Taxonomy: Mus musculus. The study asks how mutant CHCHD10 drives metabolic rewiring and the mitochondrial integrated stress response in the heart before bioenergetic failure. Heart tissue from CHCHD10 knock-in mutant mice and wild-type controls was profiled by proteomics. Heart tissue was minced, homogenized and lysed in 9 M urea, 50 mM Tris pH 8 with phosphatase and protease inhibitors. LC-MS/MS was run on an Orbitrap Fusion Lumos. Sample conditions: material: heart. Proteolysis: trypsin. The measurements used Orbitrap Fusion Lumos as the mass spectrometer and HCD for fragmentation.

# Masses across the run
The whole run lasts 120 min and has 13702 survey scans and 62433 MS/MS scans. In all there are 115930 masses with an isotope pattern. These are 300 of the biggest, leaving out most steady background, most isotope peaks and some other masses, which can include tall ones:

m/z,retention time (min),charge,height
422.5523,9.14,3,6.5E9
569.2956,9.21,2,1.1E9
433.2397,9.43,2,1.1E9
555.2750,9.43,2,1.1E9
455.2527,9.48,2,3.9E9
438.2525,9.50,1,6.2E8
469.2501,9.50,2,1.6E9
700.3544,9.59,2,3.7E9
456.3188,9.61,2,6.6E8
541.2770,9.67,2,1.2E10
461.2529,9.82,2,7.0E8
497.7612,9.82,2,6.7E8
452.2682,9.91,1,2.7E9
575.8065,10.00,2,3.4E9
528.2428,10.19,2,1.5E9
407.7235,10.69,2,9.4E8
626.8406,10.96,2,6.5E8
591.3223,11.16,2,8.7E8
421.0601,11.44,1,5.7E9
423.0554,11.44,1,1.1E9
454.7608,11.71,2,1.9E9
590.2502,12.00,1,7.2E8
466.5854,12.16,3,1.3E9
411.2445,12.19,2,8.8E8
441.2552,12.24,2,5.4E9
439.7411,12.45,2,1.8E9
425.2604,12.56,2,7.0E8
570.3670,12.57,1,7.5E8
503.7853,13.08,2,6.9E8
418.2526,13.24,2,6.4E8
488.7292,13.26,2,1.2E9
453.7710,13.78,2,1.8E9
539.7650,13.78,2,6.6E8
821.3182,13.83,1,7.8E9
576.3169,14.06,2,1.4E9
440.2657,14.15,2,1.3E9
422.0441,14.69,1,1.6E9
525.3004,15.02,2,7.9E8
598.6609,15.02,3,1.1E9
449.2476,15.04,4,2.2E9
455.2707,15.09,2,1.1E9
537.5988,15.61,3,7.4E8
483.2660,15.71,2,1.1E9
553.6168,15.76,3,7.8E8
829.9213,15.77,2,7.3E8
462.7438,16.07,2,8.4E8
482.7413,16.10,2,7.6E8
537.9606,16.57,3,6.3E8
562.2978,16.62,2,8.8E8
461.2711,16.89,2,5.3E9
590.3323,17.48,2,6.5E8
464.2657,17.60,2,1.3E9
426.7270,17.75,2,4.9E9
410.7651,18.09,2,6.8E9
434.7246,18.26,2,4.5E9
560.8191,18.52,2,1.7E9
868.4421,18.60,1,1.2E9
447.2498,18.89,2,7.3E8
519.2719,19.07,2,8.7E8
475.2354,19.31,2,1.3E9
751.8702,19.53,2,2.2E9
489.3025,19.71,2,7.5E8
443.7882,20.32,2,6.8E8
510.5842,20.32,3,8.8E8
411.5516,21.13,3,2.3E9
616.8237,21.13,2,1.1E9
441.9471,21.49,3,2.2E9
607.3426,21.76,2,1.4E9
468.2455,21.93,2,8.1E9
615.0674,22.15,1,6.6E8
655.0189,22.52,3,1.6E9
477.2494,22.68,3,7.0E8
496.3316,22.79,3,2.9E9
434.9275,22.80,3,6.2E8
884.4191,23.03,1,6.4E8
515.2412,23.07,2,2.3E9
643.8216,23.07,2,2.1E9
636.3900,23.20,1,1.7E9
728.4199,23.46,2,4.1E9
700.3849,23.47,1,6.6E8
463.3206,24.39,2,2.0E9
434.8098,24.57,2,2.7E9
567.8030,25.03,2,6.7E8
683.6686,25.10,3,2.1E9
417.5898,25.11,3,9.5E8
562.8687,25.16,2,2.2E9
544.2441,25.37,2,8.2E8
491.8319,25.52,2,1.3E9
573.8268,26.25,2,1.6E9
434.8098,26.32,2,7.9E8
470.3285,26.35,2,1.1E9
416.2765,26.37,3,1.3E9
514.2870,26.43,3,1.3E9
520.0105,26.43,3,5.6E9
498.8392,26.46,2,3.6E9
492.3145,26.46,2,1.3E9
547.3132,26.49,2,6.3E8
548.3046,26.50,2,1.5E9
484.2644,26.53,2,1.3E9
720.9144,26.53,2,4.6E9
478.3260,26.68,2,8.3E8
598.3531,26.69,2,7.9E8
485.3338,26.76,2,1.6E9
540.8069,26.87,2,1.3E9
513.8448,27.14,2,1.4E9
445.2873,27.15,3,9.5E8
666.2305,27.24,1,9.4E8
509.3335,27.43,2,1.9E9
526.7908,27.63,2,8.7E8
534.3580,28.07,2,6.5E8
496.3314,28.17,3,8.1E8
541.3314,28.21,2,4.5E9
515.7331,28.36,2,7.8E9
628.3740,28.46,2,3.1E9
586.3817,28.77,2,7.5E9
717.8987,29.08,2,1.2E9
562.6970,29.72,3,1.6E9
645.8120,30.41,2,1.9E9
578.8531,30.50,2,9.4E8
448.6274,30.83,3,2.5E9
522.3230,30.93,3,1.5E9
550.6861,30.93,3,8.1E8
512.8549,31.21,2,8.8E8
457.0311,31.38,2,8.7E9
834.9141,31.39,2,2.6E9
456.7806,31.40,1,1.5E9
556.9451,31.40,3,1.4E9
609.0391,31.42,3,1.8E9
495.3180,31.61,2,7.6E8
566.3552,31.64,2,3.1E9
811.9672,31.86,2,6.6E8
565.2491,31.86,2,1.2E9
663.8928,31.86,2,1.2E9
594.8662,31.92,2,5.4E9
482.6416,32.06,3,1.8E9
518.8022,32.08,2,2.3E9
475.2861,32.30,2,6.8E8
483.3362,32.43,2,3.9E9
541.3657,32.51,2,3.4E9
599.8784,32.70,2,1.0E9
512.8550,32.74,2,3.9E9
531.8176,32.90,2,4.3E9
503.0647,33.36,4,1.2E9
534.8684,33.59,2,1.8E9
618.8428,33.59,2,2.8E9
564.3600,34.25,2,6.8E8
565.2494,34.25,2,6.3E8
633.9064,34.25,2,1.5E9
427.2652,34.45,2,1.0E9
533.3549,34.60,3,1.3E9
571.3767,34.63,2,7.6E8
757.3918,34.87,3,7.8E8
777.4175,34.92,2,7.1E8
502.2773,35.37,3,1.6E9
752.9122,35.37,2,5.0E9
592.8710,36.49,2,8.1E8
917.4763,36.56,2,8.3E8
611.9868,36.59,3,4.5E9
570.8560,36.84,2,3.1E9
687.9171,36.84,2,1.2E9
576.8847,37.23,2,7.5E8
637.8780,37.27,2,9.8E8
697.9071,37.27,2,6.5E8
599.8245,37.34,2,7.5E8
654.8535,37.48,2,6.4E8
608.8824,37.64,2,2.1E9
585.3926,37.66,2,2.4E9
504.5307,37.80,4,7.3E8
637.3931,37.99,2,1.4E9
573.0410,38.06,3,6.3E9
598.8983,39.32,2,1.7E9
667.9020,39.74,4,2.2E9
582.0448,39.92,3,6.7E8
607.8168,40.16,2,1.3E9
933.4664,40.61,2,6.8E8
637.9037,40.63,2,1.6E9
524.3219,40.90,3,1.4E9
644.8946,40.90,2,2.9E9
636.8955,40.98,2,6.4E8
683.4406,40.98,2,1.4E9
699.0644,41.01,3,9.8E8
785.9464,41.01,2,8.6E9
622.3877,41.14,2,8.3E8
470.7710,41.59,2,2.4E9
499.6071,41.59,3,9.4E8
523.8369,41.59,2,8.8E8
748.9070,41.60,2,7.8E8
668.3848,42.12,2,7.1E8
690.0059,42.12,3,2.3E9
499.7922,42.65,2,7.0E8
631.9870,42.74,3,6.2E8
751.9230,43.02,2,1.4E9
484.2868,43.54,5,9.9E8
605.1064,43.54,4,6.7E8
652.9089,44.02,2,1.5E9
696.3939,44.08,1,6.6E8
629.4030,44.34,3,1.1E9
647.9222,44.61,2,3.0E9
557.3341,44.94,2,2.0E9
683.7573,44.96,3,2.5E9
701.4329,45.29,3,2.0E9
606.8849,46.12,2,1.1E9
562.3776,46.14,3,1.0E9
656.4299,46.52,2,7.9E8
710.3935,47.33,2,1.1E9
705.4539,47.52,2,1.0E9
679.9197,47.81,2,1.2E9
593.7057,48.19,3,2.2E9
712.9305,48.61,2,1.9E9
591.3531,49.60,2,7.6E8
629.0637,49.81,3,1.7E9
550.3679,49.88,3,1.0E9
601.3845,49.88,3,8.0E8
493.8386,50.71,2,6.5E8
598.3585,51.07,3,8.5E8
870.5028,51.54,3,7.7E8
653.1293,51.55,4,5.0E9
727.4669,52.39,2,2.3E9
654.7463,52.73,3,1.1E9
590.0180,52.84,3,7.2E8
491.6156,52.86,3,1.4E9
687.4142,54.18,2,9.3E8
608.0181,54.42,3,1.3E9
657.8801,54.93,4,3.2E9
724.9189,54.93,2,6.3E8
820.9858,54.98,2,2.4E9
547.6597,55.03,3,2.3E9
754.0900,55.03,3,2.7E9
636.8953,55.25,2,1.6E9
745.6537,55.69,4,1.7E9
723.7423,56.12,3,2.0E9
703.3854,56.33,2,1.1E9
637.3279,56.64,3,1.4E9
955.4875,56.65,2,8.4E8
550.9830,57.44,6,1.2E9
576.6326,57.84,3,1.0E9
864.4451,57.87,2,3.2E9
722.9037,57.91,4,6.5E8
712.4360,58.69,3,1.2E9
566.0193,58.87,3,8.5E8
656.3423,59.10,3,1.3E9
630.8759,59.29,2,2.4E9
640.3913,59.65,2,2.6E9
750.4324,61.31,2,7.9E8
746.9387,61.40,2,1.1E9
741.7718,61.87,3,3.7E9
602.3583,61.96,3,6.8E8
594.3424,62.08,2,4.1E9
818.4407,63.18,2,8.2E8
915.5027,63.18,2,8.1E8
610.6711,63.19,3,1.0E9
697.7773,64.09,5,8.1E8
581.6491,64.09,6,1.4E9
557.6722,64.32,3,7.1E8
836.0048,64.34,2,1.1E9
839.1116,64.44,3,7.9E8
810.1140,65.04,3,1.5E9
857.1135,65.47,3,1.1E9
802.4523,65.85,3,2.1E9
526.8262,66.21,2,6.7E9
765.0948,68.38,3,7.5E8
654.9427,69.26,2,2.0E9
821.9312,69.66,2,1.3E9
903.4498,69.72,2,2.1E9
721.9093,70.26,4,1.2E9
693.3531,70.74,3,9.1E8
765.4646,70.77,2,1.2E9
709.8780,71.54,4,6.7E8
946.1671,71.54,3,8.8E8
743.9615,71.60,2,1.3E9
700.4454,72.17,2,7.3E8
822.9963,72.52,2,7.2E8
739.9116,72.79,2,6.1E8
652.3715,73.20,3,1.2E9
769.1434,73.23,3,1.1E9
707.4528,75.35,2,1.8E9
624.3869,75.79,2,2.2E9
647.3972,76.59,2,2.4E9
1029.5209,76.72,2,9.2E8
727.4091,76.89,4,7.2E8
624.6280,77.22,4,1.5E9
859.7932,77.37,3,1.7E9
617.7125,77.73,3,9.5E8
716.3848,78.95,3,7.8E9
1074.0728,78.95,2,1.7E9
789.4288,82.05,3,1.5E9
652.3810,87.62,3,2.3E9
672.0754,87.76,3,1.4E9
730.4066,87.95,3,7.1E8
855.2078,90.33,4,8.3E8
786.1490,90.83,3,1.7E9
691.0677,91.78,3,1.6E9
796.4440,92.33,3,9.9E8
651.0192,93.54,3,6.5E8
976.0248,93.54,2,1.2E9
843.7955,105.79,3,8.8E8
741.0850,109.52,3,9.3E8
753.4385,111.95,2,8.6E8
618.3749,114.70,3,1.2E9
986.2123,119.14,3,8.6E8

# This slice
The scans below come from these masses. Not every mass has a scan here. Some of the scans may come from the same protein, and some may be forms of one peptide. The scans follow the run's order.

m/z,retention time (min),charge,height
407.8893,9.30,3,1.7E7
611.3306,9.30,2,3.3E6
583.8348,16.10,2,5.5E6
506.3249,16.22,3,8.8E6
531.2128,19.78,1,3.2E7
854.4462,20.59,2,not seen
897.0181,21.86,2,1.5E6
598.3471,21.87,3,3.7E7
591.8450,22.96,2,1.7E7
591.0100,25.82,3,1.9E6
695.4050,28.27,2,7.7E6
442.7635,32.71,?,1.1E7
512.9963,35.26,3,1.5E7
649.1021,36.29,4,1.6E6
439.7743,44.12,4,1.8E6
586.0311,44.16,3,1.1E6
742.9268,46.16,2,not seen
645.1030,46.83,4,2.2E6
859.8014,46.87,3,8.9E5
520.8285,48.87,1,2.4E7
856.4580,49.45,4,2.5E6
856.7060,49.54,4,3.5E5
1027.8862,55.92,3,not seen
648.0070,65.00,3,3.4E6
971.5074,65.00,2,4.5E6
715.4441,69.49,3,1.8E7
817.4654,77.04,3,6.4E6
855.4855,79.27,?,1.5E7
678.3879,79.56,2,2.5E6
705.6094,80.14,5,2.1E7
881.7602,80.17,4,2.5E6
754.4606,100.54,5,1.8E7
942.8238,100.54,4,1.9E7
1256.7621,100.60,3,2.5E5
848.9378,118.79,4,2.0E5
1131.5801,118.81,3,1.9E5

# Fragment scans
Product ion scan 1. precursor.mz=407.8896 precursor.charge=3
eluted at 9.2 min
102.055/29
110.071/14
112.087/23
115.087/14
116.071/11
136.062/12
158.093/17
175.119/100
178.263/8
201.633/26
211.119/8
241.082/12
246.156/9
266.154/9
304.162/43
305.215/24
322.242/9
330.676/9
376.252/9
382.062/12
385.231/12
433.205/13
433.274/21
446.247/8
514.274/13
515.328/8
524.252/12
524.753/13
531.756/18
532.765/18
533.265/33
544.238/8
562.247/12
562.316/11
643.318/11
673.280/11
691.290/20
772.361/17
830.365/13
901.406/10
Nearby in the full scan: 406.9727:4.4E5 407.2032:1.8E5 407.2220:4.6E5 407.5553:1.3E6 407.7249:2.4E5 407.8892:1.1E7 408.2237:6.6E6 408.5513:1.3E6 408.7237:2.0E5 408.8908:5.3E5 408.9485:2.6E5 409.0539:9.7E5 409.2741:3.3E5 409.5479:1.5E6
Fragment matches:
102.055 imm. E
112.087 imm. R-17
158.093 y1-17
175.119 y1
201.633 y3^2
266.154 y4^2
305.215 whole tag
330.676 y5^2
385.231 y3-17
433.274 b1
514.274 y4-17
562.316 b2
643.318 y5-17
772.361 y6-17
Top candidate: [TMTpro]-QEEEARR
Probability correct: 0.99
Protein: 26S proteasome non-ATPase regulatory subunit 4 (Psmd4, O35226) (or a close relative)

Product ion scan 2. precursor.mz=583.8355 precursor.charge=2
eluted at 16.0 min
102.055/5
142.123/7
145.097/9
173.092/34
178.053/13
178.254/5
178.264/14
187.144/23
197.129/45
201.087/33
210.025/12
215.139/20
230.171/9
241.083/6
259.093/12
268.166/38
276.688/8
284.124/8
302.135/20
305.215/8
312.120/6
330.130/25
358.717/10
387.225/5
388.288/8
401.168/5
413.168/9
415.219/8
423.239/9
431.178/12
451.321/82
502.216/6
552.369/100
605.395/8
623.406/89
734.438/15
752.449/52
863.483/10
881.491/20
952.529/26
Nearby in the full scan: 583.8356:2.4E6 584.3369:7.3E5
Fragment matches:
102.055 imm. E
145.097 int. TA-28
173.092 int. TA
187.144 a2
197.129 b2-18
201.087 int. AE
215.139 b2
241.083 int. EE-18
259.093 int. EE
268.166 b3-18
284.124 int. TAE-18
302.135 int. TAE
305.215 whole tag
312.120 int. AEE-18
330.130 int. AEE
387.225 a4
401.168 int. AEEA
415.219 b4
431.178 int. TAEE
451.321 y1
552.369 y2
605.395 y3-18
623.406 y3
734.438 y4-18
752.449 y4
863.483 y5-18
881.491 y5
952.529 y6
Top candidate: ITAEEATK[TMTpro]
Probability correct: 0.99
Protein: ATP-dependent 6-phosphofructokinase, muscle type (Pfkm, P47857) (or a close relative)

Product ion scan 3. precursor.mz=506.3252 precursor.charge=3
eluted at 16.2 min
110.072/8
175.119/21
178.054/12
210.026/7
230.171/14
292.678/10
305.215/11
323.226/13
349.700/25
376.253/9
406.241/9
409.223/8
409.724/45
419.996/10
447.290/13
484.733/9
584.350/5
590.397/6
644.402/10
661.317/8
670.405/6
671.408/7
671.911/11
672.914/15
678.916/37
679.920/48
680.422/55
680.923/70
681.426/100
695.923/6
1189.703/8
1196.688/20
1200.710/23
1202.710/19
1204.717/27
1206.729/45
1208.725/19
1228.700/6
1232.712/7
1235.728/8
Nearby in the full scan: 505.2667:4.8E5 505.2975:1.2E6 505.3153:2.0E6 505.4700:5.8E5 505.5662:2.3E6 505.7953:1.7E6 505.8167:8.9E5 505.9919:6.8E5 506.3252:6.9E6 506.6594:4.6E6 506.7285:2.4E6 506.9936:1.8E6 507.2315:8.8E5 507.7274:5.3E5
Fragment matches:
110.072 imm. H
175.119 y1
292.678 b3^2
305.215 whole tag
349.700 b4^2
376.253 b1
406.241 b5^2
447.290 b2
584.350 b3
590.397 y2-17
Top candidate: [TMTpro]-AAHNLVK[TMTpro]R
Probability correct: 0.90
Protein: ATP-dependent 6-phosphofructokinase, muscle type (Pfkm, P47857)

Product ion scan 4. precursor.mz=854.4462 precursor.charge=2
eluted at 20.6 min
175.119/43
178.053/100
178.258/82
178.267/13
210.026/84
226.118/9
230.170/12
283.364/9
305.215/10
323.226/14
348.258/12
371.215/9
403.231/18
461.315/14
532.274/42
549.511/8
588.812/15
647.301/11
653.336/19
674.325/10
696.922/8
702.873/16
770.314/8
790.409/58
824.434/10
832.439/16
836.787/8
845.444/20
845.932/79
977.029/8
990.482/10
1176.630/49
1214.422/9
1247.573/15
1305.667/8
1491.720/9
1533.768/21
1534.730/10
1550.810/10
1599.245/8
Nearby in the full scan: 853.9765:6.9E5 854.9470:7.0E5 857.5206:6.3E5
Fragment matches:
175.119 y1
305.215 whole tag
403.231 y3
461.315 b1
532.274 y4
588.812 b8^2
647.301 y5
653.336 b9^2
702.873 b10^2
845.444 parent-18^2
845.932 parent-17^2
990.482 y8
1176.630 b8
1247.573 y11
1305.667 b9
1533.768 b11
Top candidate: [TMTpro]-RAGELTEDEVER
Probability correct: 0.99
Protein: Small ribosomal subunit protein uS13 (Rps18, P62270)

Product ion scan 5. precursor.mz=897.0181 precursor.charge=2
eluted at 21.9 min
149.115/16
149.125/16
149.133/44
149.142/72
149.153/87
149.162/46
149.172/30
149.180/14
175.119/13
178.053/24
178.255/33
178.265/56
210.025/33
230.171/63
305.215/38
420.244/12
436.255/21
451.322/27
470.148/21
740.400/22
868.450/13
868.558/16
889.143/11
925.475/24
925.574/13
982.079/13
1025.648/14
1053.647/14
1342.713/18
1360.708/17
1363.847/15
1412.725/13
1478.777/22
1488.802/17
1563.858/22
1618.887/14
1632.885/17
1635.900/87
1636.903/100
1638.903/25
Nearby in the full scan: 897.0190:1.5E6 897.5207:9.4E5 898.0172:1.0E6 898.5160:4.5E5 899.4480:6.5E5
Fragment matches:
305.215 whole tag
436.255 b1
451.322 y1
740.400 y3
868.450 y4
868.558 b2
925.475 y5
925.574 b3
1025.648 a4
1053.647 b4
1342.713 b6
Top candidate: [TMTpro]-MK[TMTpro]GQC[Carbamidomethyl]EK[TMTpro]
Probability correct: 0.90
Protein: Clusterin (Clu, Q06890)

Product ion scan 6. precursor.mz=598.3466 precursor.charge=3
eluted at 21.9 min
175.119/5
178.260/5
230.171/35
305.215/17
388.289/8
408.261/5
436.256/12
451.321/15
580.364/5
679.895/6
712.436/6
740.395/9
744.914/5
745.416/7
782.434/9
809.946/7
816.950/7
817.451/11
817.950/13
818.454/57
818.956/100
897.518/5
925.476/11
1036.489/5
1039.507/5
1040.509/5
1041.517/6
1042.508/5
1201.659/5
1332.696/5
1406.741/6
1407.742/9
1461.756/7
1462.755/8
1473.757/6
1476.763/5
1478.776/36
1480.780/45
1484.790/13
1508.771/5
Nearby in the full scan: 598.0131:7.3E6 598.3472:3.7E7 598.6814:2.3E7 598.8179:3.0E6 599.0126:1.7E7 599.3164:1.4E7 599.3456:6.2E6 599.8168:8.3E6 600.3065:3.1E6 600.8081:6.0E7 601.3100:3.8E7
The same neutral mass as scan 5, in a different charge state and at about the same time. The peaks in common include scan 5's b1, y1, y3 and y5.
Fragment matches:
305.215 whole tag
408.261 a1
436.256 b1
451.321 y1
580.364 y2
740.395 y3
925.476 y5
Top candidate: [TMTpro]-MK[TMTpro]GQC[Carbamidomethyl]EK[TMTpro]
Probability correct: 0.90
Protein: Clusterin (Clu, Q06890)

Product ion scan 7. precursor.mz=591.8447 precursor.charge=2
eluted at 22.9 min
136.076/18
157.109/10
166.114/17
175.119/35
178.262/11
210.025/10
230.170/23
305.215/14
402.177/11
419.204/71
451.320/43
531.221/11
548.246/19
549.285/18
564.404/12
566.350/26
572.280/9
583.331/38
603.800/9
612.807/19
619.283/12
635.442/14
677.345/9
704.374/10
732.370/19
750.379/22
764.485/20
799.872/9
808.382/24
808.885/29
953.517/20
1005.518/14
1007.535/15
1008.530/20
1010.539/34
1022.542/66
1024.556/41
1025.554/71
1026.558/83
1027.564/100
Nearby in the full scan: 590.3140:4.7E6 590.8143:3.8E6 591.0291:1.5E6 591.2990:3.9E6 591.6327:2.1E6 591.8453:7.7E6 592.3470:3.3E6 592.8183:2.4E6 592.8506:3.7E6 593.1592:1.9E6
Fragment matches:
305.215 whole tag
402.177 b3-17
419.204 b3
451.320 y1
531.221 b4-17
548.246 b4
564.404 y2
583.331 parent-17^2
619.283 b5
635.442 y3
704.374 a6
732.370 b6
764.485 y4
Top candidate: RFDEAIK[TMTpro]
Probability correct: 0.95
Protein: ATP-dependent 6-phosphofructokinase, muscle type (Pfkm, P47857)

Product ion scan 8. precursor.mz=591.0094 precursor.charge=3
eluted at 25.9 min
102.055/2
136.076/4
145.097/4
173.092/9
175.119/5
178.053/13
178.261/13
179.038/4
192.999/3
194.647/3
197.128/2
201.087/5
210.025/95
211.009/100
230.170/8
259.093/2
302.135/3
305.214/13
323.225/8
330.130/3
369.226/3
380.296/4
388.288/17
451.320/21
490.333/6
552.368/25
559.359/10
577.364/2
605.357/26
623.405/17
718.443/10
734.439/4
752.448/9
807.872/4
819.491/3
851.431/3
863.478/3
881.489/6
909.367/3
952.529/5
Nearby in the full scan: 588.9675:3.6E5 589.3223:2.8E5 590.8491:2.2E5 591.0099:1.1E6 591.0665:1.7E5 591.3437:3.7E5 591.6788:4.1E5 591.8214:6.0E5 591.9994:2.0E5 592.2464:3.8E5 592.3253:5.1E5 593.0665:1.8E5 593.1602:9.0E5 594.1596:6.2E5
Relative to scan 2, this peptide measures about 604.35 Da heavier. Shared peaks include scan 2's y1, y2, y3, y4, y5 and y6. Shifted by that mass: that scan's b2 to 819.491 (b5 here).
Fragment matches:
102.055 imm. E
302.135 int. TAE
305.214 whole tag
330.130 int. AEE
451.320 y1
552.368 y2
577.364 a3
605.357 b3
623.405 y3
718.443 b4
734.439 y4-18
752.448 y4
819.491 b5
863.478 y5-18
881.489 y5
952.529 y6
Top candidate: DGK[TMTpro]ITAEEATK[TMTpro]
Probability correct: 0.99
Protein: ATP-dependent 6-phosphofructokinase, muscle type (Pfkm, P47857)

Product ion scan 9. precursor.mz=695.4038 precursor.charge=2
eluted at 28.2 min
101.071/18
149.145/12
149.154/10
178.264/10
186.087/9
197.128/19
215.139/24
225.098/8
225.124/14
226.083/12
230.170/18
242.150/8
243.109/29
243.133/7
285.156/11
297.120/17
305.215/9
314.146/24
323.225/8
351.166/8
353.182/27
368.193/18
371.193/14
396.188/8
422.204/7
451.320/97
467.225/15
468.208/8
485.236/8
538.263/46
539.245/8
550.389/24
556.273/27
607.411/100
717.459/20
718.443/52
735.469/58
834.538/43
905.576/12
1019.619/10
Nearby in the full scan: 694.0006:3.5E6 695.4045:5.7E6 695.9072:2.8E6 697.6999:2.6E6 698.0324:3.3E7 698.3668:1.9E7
Fragment matches:
101.071 imm. Q
186.087 int. NA
215.139 a2
225.124 b2-18
242.150 int. IQ
243.109 int. QN
243.133 b2
285.156 int. NAV
305.215 whole tag
314.146 int. QNA
353.182 b3-18
371.193 b3
451.320 y1
467.225 b4-18
468.208 b4-17
485.236 b4
538.263 b5-18
539.245 b5-17
550.389 y2
556.273 b5
607.411 y3
717.459 y4-18
718.443 y4-17
735.469 y4
834.538 y5
905.576 y6
1019.619 y7
Top candidate: EIQNAVQGVK[TMTpro]
Probability correct: 0.99
Protein: Clusterin (Clu, Q06890)

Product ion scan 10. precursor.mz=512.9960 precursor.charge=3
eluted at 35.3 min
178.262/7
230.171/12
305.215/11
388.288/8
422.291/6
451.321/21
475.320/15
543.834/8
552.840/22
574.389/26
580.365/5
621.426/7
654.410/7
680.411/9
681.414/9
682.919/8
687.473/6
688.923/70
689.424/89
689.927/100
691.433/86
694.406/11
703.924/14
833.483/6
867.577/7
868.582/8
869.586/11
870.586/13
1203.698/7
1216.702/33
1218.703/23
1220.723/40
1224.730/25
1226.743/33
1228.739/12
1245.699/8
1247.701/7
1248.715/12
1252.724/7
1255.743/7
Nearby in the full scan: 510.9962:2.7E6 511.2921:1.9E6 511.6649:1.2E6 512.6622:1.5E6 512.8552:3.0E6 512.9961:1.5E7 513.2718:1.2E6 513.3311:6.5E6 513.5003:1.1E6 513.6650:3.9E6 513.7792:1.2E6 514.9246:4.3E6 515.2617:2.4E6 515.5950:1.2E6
Fragment matches:
305.215 whole tag
422.291 b5^2
451.321 y1
475.320 b2
543.834 b7^2
574.389 b3
580.365 y2
687.473 b4
694.406 y3
833.483 y4-17
Top candidate: [TMTpro]-GLVLRNEK[TMTpro]
Probability correct: 0.90
Protein: ATP-dependent 6-phosphofructokinase, muscle type (Pfkm, P47857) (or a close relative)

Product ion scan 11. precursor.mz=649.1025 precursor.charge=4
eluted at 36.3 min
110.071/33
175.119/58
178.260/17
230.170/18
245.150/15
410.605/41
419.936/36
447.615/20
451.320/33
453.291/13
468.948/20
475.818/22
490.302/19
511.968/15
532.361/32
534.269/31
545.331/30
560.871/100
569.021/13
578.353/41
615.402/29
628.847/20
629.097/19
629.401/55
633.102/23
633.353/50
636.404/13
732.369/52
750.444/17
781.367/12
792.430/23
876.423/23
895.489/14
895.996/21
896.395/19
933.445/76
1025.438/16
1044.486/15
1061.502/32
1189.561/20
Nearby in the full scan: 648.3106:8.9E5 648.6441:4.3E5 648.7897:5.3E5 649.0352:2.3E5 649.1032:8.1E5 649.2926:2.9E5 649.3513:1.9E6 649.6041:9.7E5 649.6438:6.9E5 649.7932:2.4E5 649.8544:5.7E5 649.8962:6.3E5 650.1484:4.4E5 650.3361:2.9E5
Fragment matches:
110.071 imm. H
175.119 y1
419.936 b6^3
468.948 b7^3
475.818 b3^2
532.361 b4^2
534.269 y4
560.871 b5^2
629.401 b6^2
633.102 parent-64^4
633.353 parent-64^4 iso1
732.369 y6
876.423 y8
933.445 y9
1044.486 y10-17
1061.502 y10
1189.561 y11
Top candidate: [TMTpro]-K[TMTpro]NVLGHM[Oxidation]QQGGSPTPFDR
Probability correct: 0.99
Protein: ATP-dependent 6-phosphofructokinase, muscle type (Pfkm, P47857)

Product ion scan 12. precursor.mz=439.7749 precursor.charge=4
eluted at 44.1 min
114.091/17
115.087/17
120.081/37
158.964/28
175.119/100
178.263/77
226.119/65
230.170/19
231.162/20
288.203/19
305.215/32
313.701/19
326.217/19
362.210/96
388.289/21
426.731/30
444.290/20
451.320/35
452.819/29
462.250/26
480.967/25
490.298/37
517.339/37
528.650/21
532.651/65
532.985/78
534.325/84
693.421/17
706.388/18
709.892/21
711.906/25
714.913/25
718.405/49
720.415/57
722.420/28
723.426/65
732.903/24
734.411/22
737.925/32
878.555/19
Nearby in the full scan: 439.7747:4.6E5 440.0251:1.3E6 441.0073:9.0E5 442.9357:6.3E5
Fragment matches:
120.081 imm. F
175.119 y1
231.162 b1^2
288.203 y2
305.215 whole tag
362.210 b3^2
426.731 b4^2
452.819 y5^2
462.250 b5^2
490.298 b7^3
517.339 y6^2
706.388 b3-17
Top candidate: [TMTpro]-RFDEAIK[TMTpro]LR
Probability correct: 0.99
Protein: ATP-dependent 6-phosphofructokinase, muscle type (Pfkm, P47857)

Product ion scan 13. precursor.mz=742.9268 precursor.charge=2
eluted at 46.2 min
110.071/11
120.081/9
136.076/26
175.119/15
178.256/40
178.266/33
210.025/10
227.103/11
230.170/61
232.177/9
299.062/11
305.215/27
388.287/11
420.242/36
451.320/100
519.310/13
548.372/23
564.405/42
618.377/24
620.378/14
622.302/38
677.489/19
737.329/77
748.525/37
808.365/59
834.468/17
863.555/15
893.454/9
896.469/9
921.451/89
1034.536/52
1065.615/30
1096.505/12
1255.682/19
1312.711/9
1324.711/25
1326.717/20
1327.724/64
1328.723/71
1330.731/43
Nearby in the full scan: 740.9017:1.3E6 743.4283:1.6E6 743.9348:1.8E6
Fragment matches:
305.215 whole tag
420.242 b1
451.320 y1
564.405 y2
622.302 b3
677.489 y3
737.329 b4
748.525 y4
808.365 b5
863.555 y5
893.454 a6
921.451 b6
1034.536 b7
1065.615 y7
Top candidate: [TMTpro]-DSDDALLK[TMTpro]
Probability correct: 0.99
Protein: 26S proteasome non-ATPase regulatory subunit 4 (Psmd4, O35226)

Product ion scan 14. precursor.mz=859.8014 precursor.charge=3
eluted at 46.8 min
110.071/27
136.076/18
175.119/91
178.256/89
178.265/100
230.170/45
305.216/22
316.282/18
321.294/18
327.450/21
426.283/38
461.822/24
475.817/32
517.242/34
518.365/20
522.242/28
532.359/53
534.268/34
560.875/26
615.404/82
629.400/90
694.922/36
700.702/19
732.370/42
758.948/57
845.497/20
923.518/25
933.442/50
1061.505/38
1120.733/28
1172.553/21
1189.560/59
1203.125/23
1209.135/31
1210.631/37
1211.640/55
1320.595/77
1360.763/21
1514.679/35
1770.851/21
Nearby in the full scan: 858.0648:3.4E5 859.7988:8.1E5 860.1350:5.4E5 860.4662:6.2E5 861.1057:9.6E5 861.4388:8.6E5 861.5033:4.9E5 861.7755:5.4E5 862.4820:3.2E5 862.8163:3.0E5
Against scan 11, the neutral mass is about 16.00 Da lighter. The peaks in common include scan 11's b5^2, b6^2, y1, y4, y6, y9, y10 and y11.
Fragment matches:
110.071 imm. H
175.119 y1
305.216 whole tag
426.283 b2^2
475.817 b3^2
517.242 y4-17
532.359 b4^2
534.268 y4
560.875 b5^2
629.400 b6^2
694.922 b7^2
732.370 y6
758.948 b8^2
923.518 b12^2
933.442 y9
1061.505 y10
1120.733 b5
1189.560 y11
1320.595 y12
1514.679 y14
Top candidate: [TMTpro]-K[TMTpro]NVLGHMQQGGSPTPFDR
Probability correct: 0.99
Protein: ATP-dependent 6-phosphofructokinase, muscle type (Pfkm, P47857)

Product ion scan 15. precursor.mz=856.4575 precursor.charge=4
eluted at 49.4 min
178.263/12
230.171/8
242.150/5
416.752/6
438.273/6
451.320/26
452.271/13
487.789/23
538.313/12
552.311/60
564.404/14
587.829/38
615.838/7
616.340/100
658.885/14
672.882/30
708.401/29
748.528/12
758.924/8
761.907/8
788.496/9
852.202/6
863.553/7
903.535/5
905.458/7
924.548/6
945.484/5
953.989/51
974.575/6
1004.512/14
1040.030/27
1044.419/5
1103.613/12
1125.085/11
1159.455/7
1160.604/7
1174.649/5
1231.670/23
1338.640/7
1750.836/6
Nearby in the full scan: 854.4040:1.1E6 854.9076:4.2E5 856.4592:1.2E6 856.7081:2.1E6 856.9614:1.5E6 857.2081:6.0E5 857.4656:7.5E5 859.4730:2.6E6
Against scan 13, this peptide measures about 1937.96 Da heavier. The peaks in common include scan 13's y1, y2, y4 and y5.
Fragment matches:
242.150 int. AGI
416.752 b6^2
451.320 y1
452.271 b7^2
487.789 b8^2
552.311 b9^2
564.404 y2
587.829 b10^2
616.340 b11^2
672.882 b12^2
708.401 b13^2
748.528 y4
758.924 b14^2
761.907 y11^2
852.202 parent-17^4
863.553 y5
903.535 b7
905.458 y14^2
945.484 y15-17^2
953.989 y15^2
974.575 b8
1004.512 y16^2
1040.030 y17^2
1103.613 b9
1125.085 y19^2
1160.604 y20^2
1174.649 b10
1231.670 b11
Top candidate: [TMTpro]-RAAAASAAEAGIATPGTEGERDSDDALLK[TMTpro]
Probability correct: 0.99
Protein: a variant or close relative of 26S proteasome non-ATPase regulatory subunit 4 (Psmd4, O35226)

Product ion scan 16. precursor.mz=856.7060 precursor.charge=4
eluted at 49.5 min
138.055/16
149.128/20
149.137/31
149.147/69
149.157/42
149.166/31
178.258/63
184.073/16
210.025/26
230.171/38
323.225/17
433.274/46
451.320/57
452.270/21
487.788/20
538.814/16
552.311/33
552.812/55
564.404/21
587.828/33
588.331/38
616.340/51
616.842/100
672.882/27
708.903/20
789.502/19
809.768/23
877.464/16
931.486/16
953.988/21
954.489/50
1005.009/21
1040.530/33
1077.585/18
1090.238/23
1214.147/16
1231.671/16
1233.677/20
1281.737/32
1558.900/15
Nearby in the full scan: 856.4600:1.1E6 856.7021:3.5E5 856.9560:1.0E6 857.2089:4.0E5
Fragment matches:
451.320 y1
452.270 b7^2
487.788 b8^2
552.311 b9^2
552.812 b9^2 iso1
564.404 y2
587.828 b10^2
588.331 b10^2 iso1
616.340 b11^2
616.842 b11^2 iso1
672.882 b12^2
953.988 y15^2
954.489 y15^2 iso1
1231.671 b11
Top candidate: [TMTpro]-RAAAASAAEAGIATPGTEGERDSDDALLK[TMTpro] as its M+1 isotope
Probability correct: 0.35
Protein: a variant or close relative of 26S proteasome non-ATPase regulatory subunit 4 (Psmd4, O35226), if the peptide is right

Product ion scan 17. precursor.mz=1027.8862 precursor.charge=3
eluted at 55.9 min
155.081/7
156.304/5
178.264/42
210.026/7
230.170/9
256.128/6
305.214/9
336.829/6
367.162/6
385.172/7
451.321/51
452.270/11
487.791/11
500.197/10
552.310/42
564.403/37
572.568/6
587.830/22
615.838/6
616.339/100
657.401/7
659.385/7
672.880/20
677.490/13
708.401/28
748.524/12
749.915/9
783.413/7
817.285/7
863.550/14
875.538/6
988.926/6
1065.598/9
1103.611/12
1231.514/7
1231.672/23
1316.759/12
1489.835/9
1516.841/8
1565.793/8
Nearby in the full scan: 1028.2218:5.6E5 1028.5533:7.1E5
Fragment matches:
155.081 int. PG
256.128 int. TPG
305.214 whole tag
385.172 int. PGTE
451.321 y1
452.270 b7^2
487.791 b8^2
500.197 int. PGTED
552.310 b9^2
564.403 y2
587.830 b10^2
616.339 b11^2
657.401 b4-17
672.880 b12^2
677.490 y3
708.401 b13^2
748.524 y4
749.915 b14-18^2
863.550 y5
1103.611 b9
1231.672 b11
1516.841 b14
Top candidate: [TMTpro]-RAAAASAAEAGIATPGTEDSDDALLK[TMTpro] as its M+1 isotope
Probability correct: 0.99
Protein: 26S proteasome non-ATPase regulatory subunit 4 (Psmd4, O35226)

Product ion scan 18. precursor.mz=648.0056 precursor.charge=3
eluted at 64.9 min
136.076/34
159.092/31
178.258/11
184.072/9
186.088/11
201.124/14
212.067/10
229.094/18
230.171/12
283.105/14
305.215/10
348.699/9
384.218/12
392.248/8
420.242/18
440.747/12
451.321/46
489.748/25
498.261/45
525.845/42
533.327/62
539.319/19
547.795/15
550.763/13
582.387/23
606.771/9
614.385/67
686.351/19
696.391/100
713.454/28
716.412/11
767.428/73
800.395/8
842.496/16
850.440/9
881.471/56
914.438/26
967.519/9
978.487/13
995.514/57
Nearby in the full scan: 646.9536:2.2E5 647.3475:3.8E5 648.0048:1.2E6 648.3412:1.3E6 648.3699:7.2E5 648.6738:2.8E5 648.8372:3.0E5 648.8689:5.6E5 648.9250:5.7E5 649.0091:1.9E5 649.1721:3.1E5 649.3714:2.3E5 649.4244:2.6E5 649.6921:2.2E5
Fragment matches:
136.076 imm. Y
159.092 imm. W
305.215 whole tag
392.248 b1
451.321 y1
539.319 b2
614.385 y2
686.351 b3
713.454 y3
800.395 b4
842.496 y4
850.440 b5-64
914.438 b5
Top candidate: [TMTpro]-SFM[Oxidation]NNWEVYK[TMTpro]
Probability correct: 0.99
Protein: ATP-dependent 6-phosphofructokinase, muscle type (Pfkm, P47857)

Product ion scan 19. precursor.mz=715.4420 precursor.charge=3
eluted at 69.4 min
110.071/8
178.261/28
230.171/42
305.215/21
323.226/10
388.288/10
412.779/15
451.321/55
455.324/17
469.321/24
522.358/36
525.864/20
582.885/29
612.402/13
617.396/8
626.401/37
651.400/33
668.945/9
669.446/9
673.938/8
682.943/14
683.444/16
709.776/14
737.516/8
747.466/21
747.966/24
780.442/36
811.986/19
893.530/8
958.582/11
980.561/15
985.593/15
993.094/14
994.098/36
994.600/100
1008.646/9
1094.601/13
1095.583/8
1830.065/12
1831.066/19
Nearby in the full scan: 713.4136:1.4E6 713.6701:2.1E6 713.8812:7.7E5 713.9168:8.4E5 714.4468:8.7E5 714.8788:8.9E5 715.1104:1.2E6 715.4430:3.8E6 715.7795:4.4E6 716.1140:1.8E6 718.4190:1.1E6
Fragment matches:
305.215 whole tag
412.779 b2^2
451.321 y1
469.321 b3^2
522.358 y2
525.864 b4^2
582.885 b5^2
617.396 b6-18^2
626.401 b6^2
651.400 y3
673.938 b7-18^2
682.943 b7^2
683.444 b7^2 iso1
737.516 b1
747.466 b8^2
747.966 b8^2 iso1
780.442 y4
811.986 b9^2
893.530 y5
980.561 y6
1094.601 y7
Top candidate: [TMTpro]-K[TMTpro]SLLNSLEEAK[TMTpro]
Probability correct: 0.99
Protein: Clusterin (Clu, Q06890)

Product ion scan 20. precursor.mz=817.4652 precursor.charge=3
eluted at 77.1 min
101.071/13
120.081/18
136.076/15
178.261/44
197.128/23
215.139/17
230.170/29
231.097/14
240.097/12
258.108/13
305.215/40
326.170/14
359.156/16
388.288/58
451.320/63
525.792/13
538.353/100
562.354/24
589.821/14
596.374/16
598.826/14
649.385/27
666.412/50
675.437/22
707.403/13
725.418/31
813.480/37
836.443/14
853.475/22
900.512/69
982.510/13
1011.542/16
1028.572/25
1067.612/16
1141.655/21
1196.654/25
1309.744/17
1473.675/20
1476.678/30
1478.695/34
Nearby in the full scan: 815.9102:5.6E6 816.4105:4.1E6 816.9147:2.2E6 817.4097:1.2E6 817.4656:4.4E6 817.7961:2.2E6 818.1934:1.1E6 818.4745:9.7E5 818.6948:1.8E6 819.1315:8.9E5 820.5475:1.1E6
Fragment matches:
101.071 imm. Q
120.081 imm. F
136.076 imm. Y
197.128 b2-18
215.139 b2
231.097 int. TE
240.097 int. EQ-18
258.108 int. EQ
305.215 whole tag
326.170 b3-18
359.156 int. TEQ
451.320 y1
525.792 b6-17^2
538.353 y2
562.354 int. K[TMTpro]E
589.821 b7-18^2
596.374 int. YK[TMTpro]
598.826 b7^2
649.385 y3-17
666.412 y3
675.437 int. K[TMTpro]EL
707.403 int. YK[TMTpro]E-18
725.418 int. YK[TMTpro]E
813.480 y4
853.475 int. EQYK[TMTpro]
900.512 y5
1011.542 y6-17
1028.572 y6
1067.612 b6
1141.655 y7
1196.654 b7
1309.744 b8
Top candidate: LTEQYK[TMTpro]ELLQSFQSK[TMTpro]
Probability correct: 0.99
Protein: Clusterin (Clu, Q06890)

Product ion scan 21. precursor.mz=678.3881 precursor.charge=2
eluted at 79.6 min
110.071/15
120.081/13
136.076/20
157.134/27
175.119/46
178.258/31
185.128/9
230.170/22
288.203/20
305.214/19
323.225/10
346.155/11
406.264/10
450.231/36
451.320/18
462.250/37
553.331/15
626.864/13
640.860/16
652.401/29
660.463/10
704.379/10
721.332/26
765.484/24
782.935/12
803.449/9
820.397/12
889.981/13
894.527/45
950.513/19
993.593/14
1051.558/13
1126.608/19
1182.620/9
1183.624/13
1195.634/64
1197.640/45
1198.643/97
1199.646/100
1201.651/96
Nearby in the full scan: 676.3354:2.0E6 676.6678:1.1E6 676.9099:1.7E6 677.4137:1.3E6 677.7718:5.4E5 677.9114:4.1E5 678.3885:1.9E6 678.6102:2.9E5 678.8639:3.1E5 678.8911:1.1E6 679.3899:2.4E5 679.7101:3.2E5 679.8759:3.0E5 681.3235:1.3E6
Fragment matches:
120.081 imm. F
175.119 y1
305.214 whole tag
346.155 y3-17
406.264 b1
462.250 y4
553.331 b2
652.401 b3
704.379 y6
765.484 b4
803.449 y7
894.527 b5
950.513 y8
993.593 b6
Top candidate: [TMTpro]-TFVLEVMGR
Probability correct: 0.99
Protein: ATP-dependent 6-phosphofructokinase, muscle type (Pfkm, P47857) (or a close relative)

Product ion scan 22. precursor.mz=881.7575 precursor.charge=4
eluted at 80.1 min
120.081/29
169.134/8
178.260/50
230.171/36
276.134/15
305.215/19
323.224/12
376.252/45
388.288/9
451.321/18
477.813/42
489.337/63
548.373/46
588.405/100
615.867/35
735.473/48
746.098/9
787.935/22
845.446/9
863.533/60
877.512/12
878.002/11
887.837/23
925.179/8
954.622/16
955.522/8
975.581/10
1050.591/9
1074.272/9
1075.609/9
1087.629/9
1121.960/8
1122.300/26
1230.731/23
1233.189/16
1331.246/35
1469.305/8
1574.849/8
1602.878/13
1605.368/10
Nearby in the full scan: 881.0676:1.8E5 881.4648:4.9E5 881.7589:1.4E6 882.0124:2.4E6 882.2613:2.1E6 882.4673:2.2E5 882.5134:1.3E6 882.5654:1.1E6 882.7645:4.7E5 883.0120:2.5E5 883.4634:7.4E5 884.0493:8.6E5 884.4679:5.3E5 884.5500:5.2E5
Fragment matches:
120.081 imm. F
276.134 int. FQ
305.215 whole tag
376.252 b1
451.321 y1
477.813 y5^2
489.337 b2
548.373 y2
588.405 b3
615.867 y7^2
735.473 b4
787.935 y10^2
845.446 y11^2
863.533 b5
887.837 y17^3
954.622 y5
975.581 b12^2
1230.731 y7
1233.189 y15^2
1331.246 y17^2
Top candidate: [TMTpro]-ALVFQPVTELK[TMTpro]DQTDFEHRIPK[TMTpro]
Probability correct: 0.99
Protein: ATP-dependent 6-phosphofructokinase, muscle type (Pfkm, P47857)

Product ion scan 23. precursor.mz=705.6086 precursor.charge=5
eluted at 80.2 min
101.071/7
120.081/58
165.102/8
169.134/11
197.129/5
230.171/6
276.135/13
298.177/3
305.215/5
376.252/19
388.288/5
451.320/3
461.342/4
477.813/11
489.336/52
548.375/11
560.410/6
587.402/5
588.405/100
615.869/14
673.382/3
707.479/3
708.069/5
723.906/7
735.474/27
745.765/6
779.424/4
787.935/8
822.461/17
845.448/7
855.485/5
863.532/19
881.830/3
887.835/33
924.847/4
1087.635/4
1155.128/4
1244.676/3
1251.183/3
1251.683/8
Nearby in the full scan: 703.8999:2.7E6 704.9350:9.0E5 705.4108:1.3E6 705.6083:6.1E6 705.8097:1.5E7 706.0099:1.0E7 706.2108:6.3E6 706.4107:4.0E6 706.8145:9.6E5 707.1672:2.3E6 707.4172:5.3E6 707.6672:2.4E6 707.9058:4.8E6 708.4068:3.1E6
The same neutral mass as scan 22, in a different charge state and at about the same time. The peaks in common include scan 22's b5, y1, y2, y5^2, y7^2, y10^2, y11^2 and y17^3.
Fragment matches:
101.071 imm. Q
120.081 imm. F
169.134 int. PV-28
197.129 int. PV
276.135 int. FQ
298.177 int. PVT
305.215 whole tag
376.252 b1
451.320 y1
461.342 a2
477.813 y5^2
489.336 b2
548.375 y2
560.410 a3
588.405 b3
615.869 y7^2
673.382 y8^2
707.479 a4
708.069 y12^3
723.906 y9^2
735.474 b4
745.765 y13^3
779.424 y10-17^2
787.935 y10^2
822.461 y15^3
845.448 y11^2
855.485 y16^3
863.532 b5
887.835 y17^3
Top candidate: [TMTpro]-ALVFQPVTELK[TMTpro]DQTDFEHRIPK[TMTpro]
Probability correct: 0.99
Protein: ATP-dependent 6-phosphofructokinase, muscle type (Pfkm, P47857)

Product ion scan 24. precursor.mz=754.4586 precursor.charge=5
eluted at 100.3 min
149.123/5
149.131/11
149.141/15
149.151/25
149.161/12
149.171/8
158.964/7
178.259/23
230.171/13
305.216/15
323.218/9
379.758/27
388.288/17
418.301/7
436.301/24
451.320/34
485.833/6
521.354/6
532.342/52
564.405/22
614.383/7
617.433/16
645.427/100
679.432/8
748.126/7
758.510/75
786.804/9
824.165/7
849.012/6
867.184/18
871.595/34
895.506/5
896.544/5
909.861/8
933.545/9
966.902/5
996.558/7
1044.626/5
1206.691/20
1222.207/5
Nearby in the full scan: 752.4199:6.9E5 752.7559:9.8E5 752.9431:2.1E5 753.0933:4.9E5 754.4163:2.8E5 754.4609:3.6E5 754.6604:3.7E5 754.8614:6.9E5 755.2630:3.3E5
Fragment matches:
305.216 whole tag
418.301 b1
451.320 y1
532.342 b2
564.405 y2
617.433 a3
645.427 b3
679.432 y3
748.126 y12^3
758.510 b4
824.165 y14^3
871.595 b5
895.506 y5
909.861 y17^3
933.545 y18^3
996.558 y6
1206.691 y8
Top candidate: [TMTpro]-LNIIIVAEGAIDK[TMTpro]NGK[TMTpro]PITSEDIK[TMTpro]
Probability correct: 0.99
Protein: ATP-dependent 6-phosphofructokinase, muscle type (Pfkm, P47857)

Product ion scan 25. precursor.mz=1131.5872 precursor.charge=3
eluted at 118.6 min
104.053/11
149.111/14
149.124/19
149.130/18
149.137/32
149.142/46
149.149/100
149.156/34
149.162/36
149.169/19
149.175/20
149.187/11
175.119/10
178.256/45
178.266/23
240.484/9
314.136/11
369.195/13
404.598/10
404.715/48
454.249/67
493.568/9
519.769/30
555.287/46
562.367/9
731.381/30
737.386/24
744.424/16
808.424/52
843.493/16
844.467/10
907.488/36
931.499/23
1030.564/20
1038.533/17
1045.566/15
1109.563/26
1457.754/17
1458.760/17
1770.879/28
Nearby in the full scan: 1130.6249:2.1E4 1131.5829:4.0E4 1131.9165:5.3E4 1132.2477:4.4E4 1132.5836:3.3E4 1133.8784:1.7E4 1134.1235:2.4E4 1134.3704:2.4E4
Fragment matches:
104.053 imm. M
175.119 y1
314.136 int. TPD
731.381 y7
737.386 b4
744.424 b5-64
808.424 b5
843.493 b6-64
844.467 y8
907.488 b6
931.499 y9
1030.564 y10
1038.533 b7
1045.566 b8-64
1109.563 b8
1457.754 y14
1458.760 y14 iso1
1770.879 y17
Top candidate: [TMTpro]-M[Oxidation]GVEAVMALLEGTPDTPAC[Carbamidomethyl]VVSLSGNQAVR
Probability correct: 0.90
Protein: ATP-dependent 6-phosphofructokinase, muscle type (Pfkm, P47857)

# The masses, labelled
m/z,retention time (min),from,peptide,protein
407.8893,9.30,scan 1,[TMTpro]-QEEEARR,Psmd4 (or a close relative)
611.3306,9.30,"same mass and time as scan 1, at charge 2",[TMTpro]-QEEEARR,Psmd4 (or a close relative)
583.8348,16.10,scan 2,ITAEEATK[TMTpro],Pfkm (or a close relative)
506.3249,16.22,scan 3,[TMTpro]-AAHNLVK[TMTpro]R,Pfkm
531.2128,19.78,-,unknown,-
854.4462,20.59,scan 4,[TMTpro]-RAGELTEDEVER,Rps18
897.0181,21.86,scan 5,[TMTpro]-MK[TMTpro]GQC[Carbamidomethyl]EK[TMTpro],Clu
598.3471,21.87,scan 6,[TMTpro]-MK[TMTpro]GQC[Carbamidomethyl]EK[TMTpro],Clu
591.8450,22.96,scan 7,RFDEAIK[TMTpro],Pfkm
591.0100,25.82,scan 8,DGK[TMTpro]ITAEEATK[TMTpro],Pfkm
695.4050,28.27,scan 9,EIQNAVQGVK[TMTpro],Clu
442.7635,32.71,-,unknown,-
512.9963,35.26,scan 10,[TMTpro]-GLVLRNEK[TMTpro],Pfkm (or a close relative)
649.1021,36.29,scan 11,[TMTpro]-K[TMTpro]NVLGHM[Oxidation]QQGGSPTPFDR,Pfkm
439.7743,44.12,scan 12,[TMTpro]-RFDEAIK[TMTpro]LR,Pfkm
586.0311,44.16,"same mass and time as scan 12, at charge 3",[TMTpro]-RFDEAIK[TMTpro]LR,Pfkm
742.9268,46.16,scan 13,[TMTpro]-DSDDALLK[TMTpro],Psmd4
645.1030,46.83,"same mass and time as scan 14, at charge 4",[TMTpro]-K[TMTpro]NVLGHMQQGGSPTPFDR,Pfkm
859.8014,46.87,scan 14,[TMTpro]-K[TMTpro]NVLGHMQQGGSPTPFDR,Pfkm
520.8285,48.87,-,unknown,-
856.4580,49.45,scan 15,[TMTpro]-RAAAASAAEAGIATPGTEGERDSDDALLK[TMTpro],a variant or close relative of Psmd4
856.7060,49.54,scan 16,[TMTpro]-RAAAASAAEAGIATPGTEGERDSDDALLK[TMTpro] as its M+1 isotope (only a guess),"a variant or close relative of Psmd4, if the peptide is right"
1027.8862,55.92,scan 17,[TMTpro]-RAAAASAAEAGIATPGTEDSDDALLK[TMTpro] as its M+1 isotope,Psmd4
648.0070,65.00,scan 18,[TMTpro]-SFM[Oxidation]NNWEVYK[TMTpro],Pfkm
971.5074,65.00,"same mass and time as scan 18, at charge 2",[TMTpro]-SFM[Oxidation]NNWEVYK[TMTpro],Pfkm
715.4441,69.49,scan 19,[TMTpro]-K[TMTpro]SLLNSLEEAK[TMTpro],Clu
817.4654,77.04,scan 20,LTEQYK[TMTpro]ELLQSFQSK[TMTpro],Clu
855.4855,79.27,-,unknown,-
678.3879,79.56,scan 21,[TMTpro]-TFVLEVMGR,Pfkm (or a close relative)
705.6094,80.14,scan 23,[TMTpro]-ALVFQPVTELK[TMTpro]DQTDFEHRIPK[TMTpro],Pfkm
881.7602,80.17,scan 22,[TMTpro]-ALVFQPVTELK[TMTpro]DQTDFEHRIPK[TMTpro],Pfkm
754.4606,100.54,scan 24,[TMTpro]-LNIIIVAEGAIDK[TMTpro]NGK[TMTpro]PITSEDIK[TMTpro],Pfkm
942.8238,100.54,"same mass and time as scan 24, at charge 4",[TMTpro]-LNIIIVAEGAIDK[TMTpro]NGK[TMTpro]PITSEDIK[TMTpro],Pfkm
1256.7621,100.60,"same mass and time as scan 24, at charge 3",[TMTpro]-LNIIIVAEGAIDK[TMTpro]NGK[TMTpro]PITSEDIK[TMTpro],Pfkm
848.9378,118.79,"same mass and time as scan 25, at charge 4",[TMTpro]-M[Oxidation]GVEAVMALLEGTPDTPAC[Carbamidomethyl]VVSLSGNQAVR,Pfkm
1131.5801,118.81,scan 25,[TMTpro]-M[Oxidation]GVEAVMALLEGTPDTPAC[Carbamidomethyl]VVSLSGNQAVR,Pfkm

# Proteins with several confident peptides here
- Scans 1, 13, 15 and 17: 4 peptides of 26S proteasome non-ATPase regulatory subunit 4 (Psmd4, O35226) or of its close relatives. Scan 16 may belong here too.
- Scans 2, 3, 7, 8, 10, 11, 12, 14, 18, 21, 22, 23, 24 and 25: 12 peptides of ATP-dependent 6-phosphofructokinase, muscle type (Pfkm, P47857). These scans cover residues 101-108, 142-152, 202-210, 257-280, 316-345, 366-374, 377-386, 623-630, 656-673 and 717-738 of its 780 residues. 3 of the peptides could also come from a close relative.
- Scans 5, 6, 9, 19 and 20: 4 peptides of Clusterin (Clu, Q06890). These scans cover residues 44-53, 67-77, 297-303 and 336-350 of its 448 residues.